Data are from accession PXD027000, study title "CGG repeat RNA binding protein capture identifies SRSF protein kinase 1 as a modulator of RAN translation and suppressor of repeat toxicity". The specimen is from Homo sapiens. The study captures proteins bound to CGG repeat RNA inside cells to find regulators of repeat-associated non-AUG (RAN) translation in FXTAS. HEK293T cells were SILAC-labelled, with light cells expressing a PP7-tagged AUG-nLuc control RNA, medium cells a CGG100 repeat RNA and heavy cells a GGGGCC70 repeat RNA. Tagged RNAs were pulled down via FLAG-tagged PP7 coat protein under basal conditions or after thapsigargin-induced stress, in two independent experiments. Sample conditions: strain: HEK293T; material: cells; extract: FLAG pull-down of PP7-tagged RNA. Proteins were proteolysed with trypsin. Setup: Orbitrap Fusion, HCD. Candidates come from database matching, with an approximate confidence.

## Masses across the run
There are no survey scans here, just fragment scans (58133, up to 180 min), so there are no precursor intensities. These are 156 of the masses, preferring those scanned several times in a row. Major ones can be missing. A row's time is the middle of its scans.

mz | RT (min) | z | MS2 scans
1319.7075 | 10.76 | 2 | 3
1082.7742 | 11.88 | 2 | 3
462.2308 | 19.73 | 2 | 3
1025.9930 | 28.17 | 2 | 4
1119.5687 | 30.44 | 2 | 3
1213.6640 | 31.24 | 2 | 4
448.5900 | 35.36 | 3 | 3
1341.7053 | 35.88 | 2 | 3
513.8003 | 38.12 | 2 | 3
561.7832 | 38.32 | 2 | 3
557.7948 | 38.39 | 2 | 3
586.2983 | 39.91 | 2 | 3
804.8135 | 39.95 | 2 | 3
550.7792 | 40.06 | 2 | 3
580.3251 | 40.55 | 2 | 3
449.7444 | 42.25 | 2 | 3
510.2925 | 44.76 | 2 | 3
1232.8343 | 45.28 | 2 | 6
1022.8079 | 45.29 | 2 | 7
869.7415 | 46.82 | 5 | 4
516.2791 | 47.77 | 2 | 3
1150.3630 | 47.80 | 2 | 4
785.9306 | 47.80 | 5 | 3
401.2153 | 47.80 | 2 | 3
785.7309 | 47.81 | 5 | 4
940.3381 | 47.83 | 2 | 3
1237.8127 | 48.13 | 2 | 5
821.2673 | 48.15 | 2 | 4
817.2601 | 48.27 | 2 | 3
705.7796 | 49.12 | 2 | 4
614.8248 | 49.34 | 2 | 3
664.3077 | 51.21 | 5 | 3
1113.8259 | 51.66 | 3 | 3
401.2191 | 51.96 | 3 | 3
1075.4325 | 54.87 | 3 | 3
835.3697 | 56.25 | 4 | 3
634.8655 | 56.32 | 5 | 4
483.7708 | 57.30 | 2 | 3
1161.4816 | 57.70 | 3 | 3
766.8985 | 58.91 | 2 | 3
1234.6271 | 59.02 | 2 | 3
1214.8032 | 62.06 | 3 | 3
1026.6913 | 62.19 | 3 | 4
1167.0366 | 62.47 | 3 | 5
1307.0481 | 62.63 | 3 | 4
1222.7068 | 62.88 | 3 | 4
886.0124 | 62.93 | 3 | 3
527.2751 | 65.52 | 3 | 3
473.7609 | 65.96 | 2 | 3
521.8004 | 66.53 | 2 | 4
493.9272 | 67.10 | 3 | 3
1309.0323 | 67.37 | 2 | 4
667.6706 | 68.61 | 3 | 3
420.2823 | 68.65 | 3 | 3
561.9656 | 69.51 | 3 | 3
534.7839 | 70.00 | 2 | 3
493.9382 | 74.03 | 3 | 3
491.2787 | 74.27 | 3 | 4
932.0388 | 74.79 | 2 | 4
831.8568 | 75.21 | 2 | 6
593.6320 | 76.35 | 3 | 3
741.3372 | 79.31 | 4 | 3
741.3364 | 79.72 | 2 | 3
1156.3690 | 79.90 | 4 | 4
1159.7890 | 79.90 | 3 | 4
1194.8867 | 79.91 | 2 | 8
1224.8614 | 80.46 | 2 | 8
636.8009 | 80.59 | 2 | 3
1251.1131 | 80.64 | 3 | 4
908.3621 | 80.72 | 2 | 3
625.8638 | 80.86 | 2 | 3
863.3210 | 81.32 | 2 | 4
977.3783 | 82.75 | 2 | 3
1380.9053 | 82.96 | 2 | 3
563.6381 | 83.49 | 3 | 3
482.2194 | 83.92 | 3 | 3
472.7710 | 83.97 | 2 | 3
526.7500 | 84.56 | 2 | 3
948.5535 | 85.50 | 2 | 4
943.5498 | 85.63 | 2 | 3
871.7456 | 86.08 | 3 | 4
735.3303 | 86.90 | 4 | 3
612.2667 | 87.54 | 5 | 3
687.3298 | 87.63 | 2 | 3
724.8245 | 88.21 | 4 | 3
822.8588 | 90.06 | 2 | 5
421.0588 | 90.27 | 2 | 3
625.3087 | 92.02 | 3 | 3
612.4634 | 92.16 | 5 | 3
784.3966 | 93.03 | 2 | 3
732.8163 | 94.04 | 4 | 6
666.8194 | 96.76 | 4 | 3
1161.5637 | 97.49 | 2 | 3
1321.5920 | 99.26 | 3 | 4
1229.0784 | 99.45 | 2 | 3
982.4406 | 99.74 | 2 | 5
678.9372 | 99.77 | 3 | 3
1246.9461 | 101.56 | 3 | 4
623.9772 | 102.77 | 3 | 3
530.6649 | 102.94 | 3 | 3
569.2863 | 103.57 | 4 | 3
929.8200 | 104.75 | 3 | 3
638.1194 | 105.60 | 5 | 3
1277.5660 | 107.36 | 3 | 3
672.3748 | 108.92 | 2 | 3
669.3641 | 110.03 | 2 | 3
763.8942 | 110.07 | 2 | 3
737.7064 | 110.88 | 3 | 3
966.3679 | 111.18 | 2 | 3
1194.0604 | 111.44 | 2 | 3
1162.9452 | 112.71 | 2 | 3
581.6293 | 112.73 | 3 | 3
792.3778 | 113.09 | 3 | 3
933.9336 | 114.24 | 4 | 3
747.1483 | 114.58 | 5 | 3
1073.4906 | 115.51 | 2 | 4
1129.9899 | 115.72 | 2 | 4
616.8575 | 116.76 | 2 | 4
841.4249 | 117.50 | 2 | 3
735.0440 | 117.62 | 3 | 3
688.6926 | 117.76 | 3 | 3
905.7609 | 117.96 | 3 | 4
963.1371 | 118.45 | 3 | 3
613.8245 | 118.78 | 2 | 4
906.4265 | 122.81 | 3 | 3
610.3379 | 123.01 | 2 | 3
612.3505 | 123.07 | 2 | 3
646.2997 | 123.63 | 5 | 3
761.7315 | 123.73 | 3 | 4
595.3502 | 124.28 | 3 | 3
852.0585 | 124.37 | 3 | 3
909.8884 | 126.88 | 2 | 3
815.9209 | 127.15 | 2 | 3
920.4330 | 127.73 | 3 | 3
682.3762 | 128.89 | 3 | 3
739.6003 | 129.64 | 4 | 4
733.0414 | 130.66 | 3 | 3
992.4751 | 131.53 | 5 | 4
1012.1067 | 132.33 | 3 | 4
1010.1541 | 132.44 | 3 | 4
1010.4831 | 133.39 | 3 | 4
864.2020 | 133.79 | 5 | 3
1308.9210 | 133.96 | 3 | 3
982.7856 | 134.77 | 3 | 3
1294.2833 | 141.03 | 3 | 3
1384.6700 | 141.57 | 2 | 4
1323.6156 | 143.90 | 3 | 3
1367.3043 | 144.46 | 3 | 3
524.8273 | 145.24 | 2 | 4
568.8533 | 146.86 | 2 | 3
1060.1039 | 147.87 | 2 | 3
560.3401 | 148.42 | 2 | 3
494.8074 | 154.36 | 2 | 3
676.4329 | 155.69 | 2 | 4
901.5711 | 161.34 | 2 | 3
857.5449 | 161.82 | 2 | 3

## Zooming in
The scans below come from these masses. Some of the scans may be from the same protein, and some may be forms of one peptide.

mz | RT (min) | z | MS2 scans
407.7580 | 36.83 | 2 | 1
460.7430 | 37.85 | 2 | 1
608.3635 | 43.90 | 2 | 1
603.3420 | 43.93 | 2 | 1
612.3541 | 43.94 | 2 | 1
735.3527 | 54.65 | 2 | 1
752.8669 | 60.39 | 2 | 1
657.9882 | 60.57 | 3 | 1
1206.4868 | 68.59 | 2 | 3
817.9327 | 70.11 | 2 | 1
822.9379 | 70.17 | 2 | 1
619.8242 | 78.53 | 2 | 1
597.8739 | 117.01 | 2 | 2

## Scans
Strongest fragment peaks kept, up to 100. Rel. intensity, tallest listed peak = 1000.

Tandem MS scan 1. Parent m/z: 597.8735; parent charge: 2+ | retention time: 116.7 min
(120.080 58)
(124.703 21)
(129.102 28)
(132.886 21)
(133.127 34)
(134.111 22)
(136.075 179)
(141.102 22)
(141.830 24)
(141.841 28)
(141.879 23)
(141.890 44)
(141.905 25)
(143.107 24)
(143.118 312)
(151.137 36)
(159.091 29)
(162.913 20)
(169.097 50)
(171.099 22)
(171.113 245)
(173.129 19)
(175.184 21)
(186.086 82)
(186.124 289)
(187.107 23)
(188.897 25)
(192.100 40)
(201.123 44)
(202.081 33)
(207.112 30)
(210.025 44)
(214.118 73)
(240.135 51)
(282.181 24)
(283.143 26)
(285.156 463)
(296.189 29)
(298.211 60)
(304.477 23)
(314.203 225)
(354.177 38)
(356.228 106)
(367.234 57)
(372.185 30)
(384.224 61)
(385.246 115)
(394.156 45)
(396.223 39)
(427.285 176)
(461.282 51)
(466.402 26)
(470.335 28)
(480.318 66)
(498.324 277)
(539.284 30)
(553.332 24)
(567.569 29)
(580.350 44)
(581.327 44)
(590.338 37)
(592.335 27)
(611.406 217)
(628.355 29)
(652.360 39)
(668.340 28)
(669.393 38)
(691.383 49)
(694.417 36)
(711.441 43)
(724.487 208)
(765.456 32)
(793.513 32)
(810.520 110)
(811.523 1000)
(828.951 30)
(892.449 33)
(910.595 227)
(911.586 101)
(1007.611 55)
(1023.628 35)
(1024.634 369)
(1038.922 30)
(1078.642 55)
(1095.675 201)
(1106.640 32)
Possible peptides:
1) VANVSLLALYK(+4.03), secure
Protein: Small ribosomal subunit protein uS12 (RPS23, P62266)
Marked peaks:
* 133.13 = y(1)-H2O
* 134.11 = y(1)-NH3
* 136.08 = immonium Y
* 143.12 = a(2)
* 151.14 = y(1)
* 169.10 = internal VS-H2O
* 171.11 = b(2)
* 173.13 = internal SL-CO
* 186.09 = internal AN
* 186.12 = internal NV-CO
* 187.11 = internal VS
* 201.12 = internal SL
* 214.12 = internal NV
* 285.16 = b(3)
* 296.19 = y(2)-H2O
* 298.21 = internal LLA
* 314.20 = y(2)
* 356.23 = a(4)
* 372.19 = internal ANVS
* 384.22 = b(4)
* 385.25 = internal SLLA
* 427.29 = y(3)
* 498.32 = y(4)
* 611.41 = y(5)
* 724.49 = y(6)
* 793.51 = y(7)-H2O
* 811.52 = y(7)
* 910.60 = y(8)
* 1007.61 = y(9)-NH3
* 1024.63 = y(9)
* 1078.64 = y(10)-NH3
* 1095.68 = y(10)

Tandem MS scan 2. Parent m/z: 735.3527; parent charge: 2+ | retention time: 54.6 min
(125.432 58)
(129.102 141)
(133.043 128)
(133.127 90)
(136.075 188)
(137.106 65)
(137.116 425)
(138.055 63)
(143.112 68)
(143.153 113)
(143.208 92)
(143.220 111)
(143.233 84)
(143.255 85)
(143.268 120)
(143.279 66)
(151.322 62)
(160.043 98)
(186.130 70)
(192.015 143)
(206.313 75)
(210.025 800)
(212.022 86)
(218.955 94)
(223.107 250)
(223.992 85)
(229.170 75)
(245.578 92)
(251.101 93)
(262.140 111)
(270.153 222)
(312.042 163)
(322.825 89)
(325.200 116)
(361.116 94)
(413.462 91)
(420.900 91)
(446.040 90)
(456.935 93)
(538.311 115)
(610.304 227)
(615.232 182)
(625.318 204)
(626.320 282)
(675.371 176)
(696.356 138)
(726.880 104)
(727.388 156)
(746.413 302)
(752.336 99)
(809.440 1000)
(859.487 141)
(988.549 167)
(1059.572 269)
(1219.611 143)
Possible peptides:
1) SYC(+57.02)AEIAHNVSSK(+4.03), secure
Protein: Large ribosomal subunit protein eL32 (RPL32, P62910)
Marked peaks:
* 133.04 = immonium C(cam)
* 133.13 = y(1)-H2O
* 136.08 = immonium Y
* 223.11 = a(2)
* 251.10 = b(2)
* 325.20 = y(3)
* 361.12 = internal C(+57.02)AE
* 538.31 = y(5)
* 610.30 = y(11)(2+)
* 675.37 = y(6)
* 746.41 = y(7)
* 859.49 = y(8)
* 988.55 = y(9)
* 1059.57 = y(10)
* 1219.61 = y(11)

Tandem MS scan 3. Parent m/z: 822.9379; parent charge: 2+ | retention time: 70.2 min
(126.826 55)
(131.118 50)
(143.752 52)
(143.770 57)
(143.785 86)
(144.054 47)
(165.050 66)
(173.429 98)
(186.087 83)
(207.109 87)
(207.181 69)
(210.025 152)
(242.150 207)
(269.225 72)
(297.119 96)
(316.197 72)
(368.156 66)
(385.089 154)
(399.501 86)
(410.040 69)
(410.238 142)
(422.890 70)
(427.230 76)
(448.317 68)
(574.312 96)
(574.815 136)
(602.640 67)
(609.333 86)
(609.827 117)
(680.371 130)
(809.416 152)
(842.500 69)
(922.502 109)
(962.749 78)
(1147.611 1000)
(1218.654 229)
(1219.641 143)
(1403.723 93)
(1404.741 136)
Possible peptides:
1) LQGQAPGALEAGAAPAGR(+10.01), secure
Protein: Zinc finger CCCH-type with G patch domain-containing protein (ZGPAT, Q8N5A5)
Marked peaks:
* 186.09 = internal QG
* 242.15 = b(2)
* 410.24 = y(4)
* 427.23 = b(4)
* 574.31 = y(13)(2+)
* 574.82 = y(13)(2+) M+1
* 609.33 = y(7)
* 609.83 = y(14)(2+)
* 680.37 = y(8)
* 809.42 = y(9)
* 922.50 = y(10)
* 1147.61 = y(13)
* 1218.65 = y(14)
* 1403.72 = b(16)

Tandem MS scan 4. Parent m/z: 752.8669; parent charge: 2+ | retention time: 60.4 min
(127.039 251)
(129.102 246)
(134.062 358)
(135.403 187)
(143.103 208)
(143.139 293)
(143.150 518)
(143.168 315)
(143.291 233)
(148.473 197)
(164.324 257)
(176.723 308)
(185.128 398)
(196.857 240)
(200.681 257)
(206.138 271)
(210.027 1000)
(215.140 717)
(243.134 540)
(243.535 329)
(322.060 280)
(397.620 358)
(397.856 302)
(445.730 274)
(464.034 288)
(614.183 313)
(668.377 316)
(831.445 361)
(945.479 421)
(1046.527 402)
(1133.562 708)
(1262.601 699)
Possible peptides:
1) LEESTNYNQQLR(+10.01), secure
Protein: Girdin (CCDC88A, Q3V6T2)
Marked peaks:
* 185.13 = y(1)
* 215.14 = a(2)
* 243.13 = b(2)
* 668.38 = y(5)
* 945.48 = y(7)
* 1046.53 = y(8)
* 1133.56 = y(9)
* 1262.60 = y(10)

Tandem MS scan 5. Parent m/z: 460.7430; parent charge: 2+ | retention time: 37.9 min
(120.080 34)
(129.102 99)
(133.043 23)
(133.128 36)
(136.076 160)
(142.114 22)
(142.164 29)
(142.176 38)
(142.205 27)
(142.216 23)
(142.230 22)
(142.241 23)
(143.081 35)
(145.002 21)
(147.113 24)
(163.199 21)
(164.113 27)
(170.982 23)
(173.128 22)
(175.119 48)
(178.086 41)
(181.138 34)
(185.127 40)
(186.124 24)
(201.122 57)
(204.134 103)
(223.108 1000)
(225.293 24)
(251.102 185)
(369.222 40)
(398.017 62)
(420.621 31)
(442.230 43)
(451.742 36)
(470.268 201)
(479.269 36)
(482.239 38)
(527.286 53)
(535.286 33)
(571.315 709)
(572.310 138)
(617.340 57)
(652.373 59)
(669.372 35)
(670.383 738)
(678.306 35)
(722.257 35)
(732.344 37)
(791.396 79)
Possible peptides:
1) SYVTTSTR(+6.02), secure
Protein: Vimentin (VIM, P08670)
Marked peaks:
* 136.08 = immonium Y
* 164.11 = y(1)-NH3
* 173.13 = internal VT-CO
* 181.14 = y(1)
* 201.12 = internal VT
* 223.11 = a(2)
* 251.10 = b(2)
* 369.22 = y(3)
* 451.74 = precursor-H2O(2+)
* 470.27 = y(4)
* 571.32 = y(5)
* 652.37 = y(6)-H2O
* 670.38 = y(6)

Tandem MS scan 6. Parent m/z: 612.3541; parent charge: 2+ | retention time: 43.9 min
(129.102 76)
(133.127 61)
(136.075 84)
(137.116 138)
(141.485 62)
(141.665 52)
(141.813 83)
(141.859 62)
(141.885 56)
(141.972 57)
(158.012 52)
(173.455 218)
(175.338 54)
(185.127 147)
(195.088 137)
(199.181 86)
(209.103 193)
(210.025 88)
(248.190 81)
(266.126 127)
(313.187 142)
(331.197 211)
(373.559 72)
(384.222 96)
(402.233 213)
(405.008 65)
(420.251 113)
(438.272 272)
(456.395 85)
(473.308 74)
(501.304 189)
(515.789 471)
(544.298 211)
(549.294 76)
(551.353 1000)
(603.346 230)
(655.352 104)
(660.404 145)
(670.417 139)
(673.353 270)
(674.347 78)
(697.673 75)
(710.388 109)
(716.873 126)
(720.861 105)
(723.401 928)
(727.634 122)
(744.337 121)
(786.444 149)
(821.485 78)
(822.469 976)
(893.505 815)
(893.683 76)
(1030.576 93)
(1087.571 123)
Possible peptides:
1) K(+8.01)GHAVGDIPGVR(+10.01), secure
Protein: Small ribosomal subunit protein uS12 (RPS23, P62266)
Marked peaks:
* 185.13 = y(1)
* 195.09 = internal GH
* 209.10 = internal HA
* 266.13 = internal GHA
* 313.19 = b(3)-H2O
* 331.20 = b(3)
* 384.22 = b(4)-H2O
* 402.23 = b(4)
* 438.27 = y(4)
* 473.31 = a(5)
* 501.30 = b(5)
* 515.79 = y(10)(2+)
* 544.30 = y(11)(2+)
* 551.35 = y(5)
* 603.35 = precursor-H2O(2+)
* 655.35 = b(7)-H2O
* 673.35 = b(7)
* 723.40 = y(7)
* 786.44 = b(8)
* 822.47 = y(8)
* 893.51 = y(9)
* 1030.58 = y(10)
* 1087.57 = y(11)

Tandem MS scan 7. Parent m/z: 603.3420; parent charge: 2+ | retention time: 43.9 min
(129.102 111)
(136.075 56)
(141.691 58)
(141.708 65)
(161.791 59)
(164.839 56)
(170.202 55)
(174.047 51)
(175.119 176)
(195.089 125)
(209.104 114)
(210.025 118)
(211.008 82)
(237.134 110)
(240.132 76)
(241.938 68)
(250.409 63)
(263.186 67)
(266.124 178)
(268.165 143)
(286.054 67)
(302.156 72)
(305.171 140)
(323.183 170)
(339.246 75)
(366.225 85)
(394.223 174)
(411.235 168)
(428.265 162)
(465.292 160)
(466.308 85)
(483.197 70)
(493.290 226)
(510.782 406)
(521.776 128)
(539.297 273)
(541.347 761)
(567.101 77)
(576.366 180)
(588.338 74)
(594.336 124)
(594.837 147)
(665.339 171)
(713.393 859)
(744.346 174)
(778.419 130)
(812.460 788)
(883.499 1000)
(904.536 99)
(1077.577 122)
Possible peptides:
1) KGHAVGDIPGVR, secure
Protein: Small ribosomal subunit protein uS12 (RPS23, P62266)
Marked peaks:
* 175.12 = y(1)
* 195.09 = internal GH
* 209.10 = internal HA
* 266.12 = internal GHA
* 268.17 = internal IPG
* 305.17 = b(3)-H2O
* 323.18 = b(3)
* 366.23 = a(4)
* 394.22 = b(4)
* 411.24 = y(4)-NH3
* 428.27 = y(4)
* 465.29 = a(5)
* 493.29 = b(5)
* 510.78 = y(10)(2+)
* 539.30 = y(11)(2+)
* 541.35 = y(5)
* 594.34 = precursor-H2O(2+)
* 594.84 = precursor-NH3(2+)
* 665.34 = b(7)
* 713.39 = y(7)
* 778.42 = b(8)
* 812.46 = y(8)
* 883.50 = y(9)
* 1077.58 = y(11)

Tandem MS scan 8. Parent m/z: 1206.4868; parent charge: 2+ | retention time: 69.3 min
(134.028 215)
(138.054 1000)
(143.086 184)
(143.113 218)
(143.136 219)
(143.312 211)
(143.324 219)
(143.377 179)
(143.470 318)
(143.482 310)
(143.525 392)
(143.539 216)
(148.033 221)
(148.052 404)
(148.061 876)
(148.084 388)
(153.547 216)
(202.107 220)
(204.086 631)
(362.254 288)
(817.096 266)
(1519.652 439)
Possible peptides: no confident match

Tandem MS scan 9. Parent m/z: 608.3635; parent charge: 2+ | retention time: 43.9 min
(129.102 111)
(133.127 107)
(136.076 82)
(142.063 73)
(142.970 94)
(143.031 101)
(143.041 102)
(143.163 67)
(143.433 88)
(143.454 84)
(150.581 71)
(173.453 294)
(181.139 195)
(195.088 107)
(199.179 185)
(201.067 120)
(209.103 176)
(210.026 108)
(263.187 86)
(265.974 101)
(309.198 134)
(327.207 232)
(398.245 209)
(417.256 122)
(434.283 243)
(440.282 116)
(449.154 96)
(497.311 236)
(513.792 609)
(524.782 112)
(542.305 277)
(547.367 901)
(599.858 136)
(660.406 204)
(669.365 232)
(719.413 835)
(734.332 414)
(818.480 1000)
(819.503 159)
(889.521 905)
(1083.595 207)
Possible peptides:
1) K(+4.03)GHAVGDIPGVR(+6.02), secure
Protein: Small ribosomal subunit protein uS12 (RPS23, P62266)
Marked peaks:
* 181.14 = y(1)
* 195.09 = internal GH
* 209.10 = internal HA
* 309.20 = b(3)-H2O
* 327.21 = b(3)
* 398.25 = b(4)
* 417.26 = y(4)-NH3
* 434.28 = y(4)
* 497.31 = b(5)
* 513.79 = y(10)(2+)
* 542.31 = y(11)(2+)
* 547.37 = y(5)
* 599.86 = precursor-NH3(2+)
* 669.37 = b(7)
* 719.41 = y(7)
* 818.48 = y(8)
* 889.52 = y(9)
* 1083.60 = y(11)

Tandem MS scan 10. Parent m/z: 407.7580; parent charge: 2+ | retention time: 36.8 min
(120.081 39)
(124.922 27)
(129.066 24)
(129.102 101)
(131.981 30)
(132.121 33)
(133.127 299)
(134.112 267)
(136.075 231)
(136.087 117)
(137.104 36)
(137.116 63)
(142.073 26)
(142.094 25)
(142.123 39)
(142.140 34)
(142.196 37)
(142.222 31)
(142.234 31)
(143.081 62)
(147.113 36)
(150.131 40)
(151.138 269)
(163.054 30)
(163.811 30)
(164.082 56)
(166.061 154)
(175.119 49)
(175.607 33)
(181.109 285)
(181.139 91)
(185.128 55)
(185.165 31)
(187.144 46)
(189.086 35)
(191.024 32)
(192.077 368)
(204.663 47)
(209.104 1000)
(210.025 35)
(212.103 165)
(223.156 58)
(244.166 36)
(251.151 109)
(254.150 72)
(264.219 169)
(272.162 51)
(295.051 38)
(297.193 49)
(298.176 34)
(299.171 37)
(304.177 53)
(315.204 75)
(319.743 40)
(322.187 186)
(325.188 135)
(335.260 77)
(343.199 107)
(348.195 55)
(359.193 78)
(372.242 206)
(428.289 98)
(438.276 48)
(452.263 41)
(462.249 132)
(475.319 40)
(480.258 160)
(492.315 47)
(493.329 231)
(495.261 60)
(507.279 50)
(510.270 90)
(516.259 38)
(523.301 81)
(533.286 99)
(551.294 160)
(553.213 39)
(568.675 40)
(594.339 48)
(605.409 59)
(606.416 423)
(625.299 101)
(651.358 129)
Possible peptides:
1) AHLGTALK(+4.03), secure
Protein: Small ribosomal subunit protein uS12 (RPS23, P62266)
Marked peaks:
* 133.13 = y(1)-H2O
* 134.11 = y(1)-NH3
* 151.14 = y(1)
* 181.11 = a(2)
* 185.13 = internal AL
* 209.10 = b(2)
* 223.16 = internal HL-CO
* 251.15 = internal HL
* 254.15 = internal LGT-H2O
* 264.22 = y(2)
* 272.16 = internal LGT
* 304.18 = b(3)-H2O
* 322.19 = b(3)
* 335.26 = y(3)
* 343.20 = internal LGTA
* 372.24 = y(7)(2+)
* 452.26 = a(5)
* 462.25 = b(5)-H2O
* 475.32 = y(5)-H2O
* 480.26 = b(5)
* 493.33 = y(5)
* 523.30 = a(6)
* 533.29 = b(6)-H2O
* 551.29 = b(6)
* 606.42 = y(6)

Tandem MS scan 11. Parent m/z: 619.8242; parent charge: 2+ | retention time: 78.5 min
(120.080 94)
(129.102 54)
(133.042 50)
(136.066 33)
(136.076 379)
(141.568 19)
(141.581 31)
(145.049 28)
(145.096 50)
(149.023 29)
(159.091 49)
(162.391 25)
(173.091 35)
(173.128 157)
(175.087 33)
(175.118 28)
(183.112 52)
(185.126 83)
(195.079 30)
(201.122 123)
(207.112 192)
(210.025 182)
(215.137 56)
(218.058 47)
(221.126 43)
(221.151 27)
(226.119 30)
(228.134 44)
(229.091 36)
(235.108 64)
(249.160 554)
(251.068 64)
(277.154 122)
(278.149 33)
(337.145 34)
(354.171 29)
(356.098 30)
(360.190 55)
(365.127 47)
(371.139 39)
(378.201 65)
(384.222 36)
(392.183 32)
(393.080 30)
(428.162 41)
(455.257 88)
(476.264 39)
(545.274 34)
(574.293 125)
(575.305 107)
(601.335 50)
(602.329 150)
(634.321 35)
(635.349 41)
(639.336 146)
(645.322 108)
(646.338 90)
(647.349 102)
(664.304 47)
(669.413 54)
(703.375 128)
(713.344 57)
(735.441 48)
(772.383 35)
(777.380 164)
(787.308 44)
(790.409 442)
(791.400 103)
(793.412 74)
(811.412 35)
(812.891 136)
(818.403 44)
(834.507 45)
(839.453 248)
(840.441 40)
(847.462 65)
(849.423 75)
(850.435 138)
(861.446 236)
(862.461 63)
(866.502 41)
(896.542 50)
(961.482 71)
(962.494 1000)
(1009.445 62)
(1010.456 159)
Possible peptides:
1) YITASTFAQAR(+10.01), secure
Protein: Ribonucleases P/MRP protein subunit POP1 (POP1, Q99575)
Marked peaks:
* 120.08 = immonium F
* 136.08 = immonium Y
* 145.10 = internal TA-CO
* 173.09 = internal TA
* 185.13 = y(1)
* 215.14 = internal IT
* 249.16 = a(2)
* 277.15 = b(2)
* 360.19 = b(3)-H2O
* 378.20 = b(3)
* 384.22 = y(3)
* 455.26 = y(4)
* 602.33 = y(5)
* 703.38 = y(6)
* 772.38 = y(7)-H2O
* 790.41 = y(7)
* 861.45 = y(8)
* 962.49 = y(9)

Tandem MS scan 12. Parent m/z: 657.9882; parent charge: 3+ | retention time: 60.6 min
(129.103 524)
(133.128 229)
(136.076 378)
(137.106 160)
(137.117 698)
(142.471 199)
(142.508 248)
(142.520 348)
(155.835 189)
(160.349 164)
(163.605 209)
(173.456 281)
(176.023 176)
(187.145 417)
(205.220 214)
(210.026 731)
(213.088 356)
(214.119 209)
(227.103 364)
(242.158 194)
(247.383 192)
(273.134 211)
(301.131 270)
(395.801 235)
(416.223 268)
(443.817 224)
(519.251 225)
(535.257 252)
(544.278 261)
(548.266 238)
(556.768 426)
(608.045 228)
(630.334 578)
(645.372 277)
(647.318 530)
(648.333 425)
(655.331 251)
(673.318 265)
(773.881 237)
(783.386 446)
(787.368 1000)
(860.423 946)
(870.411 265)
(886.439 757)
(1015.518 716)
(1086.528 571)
Possible peptides:
1) VNPHSLPDPEVNEQSSSK(+8.01), secure
Protein: Ribonucleases P/MRP protein subunit POP1 (POP1, Q99575)
Marked peaks:
* 137.12 = y(1)-H2O
* 214.12 = b(2)
* 242.16 = y(2)
* 416.22 = y(4)
* 535.26 = b(5)
* 544.28 = y(5)
* 548.27 = y(10)-NH3(2+)
* 556.77 = y(10)(2+)
* 630.33 = b(6)-H2O
* 673.32 = y(6)
* 787.37 = y(7)
* 860.42 = b(8)
* 886.44 = y(8)
* 1086.53 = b(10)

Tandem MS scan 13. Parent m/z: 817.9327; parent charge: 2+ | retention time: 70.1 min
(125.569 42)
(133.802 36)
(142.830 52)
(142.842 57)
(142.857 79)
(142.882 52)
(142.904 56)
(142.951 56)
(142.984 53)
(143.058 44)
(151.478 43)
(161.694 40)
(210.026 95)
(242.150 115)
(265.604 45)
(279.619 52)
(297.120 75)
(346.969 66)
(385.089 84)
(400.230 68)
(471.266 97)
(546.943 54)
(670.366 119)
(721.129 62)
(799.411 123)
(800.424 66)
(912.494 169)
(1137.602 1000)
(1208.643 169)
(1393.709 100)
Against scan 3, the neutral mass is about 10.01 Da lighter. The peaks in common include scan 3's b(2). Moved by the same mass: scan 3's y(4) to 400.23, y(8) to 670.37, y(9) to 799.41, y(10) to 912.49, y(13) to 1137.60.
Possible peptides:
1) LQGQAPGALEAGAAPAGR, probable
Protein: Zinc finger CCCH-type with G patch domain-containing protein (ZGPAT, Q8N5A5)
Marked peaks:
* 242.15 = b(2)
* 400.23 = y(4)
* 471.27 = y(5)
* 670.37 = y(8)
* 799.41 = y(9)
* 912.49 = y(10)
* 1137.60 = y(13)
* 1208.64 = y(14)
* 1393.71 = y(16)

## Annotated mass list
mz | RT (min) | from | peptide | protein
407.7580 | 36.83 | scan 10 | AHLGTALK(+4.03) | RPS23
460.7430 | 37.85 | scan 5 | SYVTTSTR(+6.02) | VIM
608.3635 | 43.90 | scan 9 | K(+4.03)GHAVGDIPGVR(+6.02) | RPS23
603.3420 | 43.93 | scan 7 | KGHAVGDIPGVR | RPS23
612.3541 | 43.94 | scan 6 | K(+8.01)GHAVGDIPGVR(+10.01) | RPS23
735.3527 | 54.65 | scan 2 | SYC(+57.02)AEIAHNVSSK(+4.03) | RPL32
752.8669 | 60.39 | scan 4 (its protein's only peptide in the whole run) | LEESTNYNQQLR(+10.01) | CCDC88A (rests on one peptide)
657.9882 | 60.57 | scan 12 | VNPHSLPDPEVNEQSSSK(+8.01) | POP1
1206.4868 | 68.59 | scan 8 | no label | -
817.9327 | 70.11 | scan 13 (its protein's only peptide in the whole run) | LQGQAPGALEAGAAPAGR | ZGPAT (rests on one peptide)
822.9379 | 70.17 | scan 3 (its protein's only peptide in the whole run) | LQGQAPGALEAGAAPAGR(+10.01) | ZGPAT (rests on one peptide)
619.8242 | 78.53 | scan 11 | YITASTFAQAR(+10.01) | POP1
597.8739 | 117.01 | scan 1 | VANVSLLALYK(+4.03) | RPS23

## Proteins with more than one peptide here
- Scans 1, 6, 7, 9 and 10: 3 peptides of Small ribosomal subunit protein uS12 (RPS23, P62266). These scans cover residues 30-37, 108-119 and 125-135 of its 143 residues.
- Scans 11 and 12: 2 peptides of Ribonucleases P/MRP protein subunit POP1 (POP1, Q99575). These scans cover residues 61-78 and 101-111 of its 1024 residues.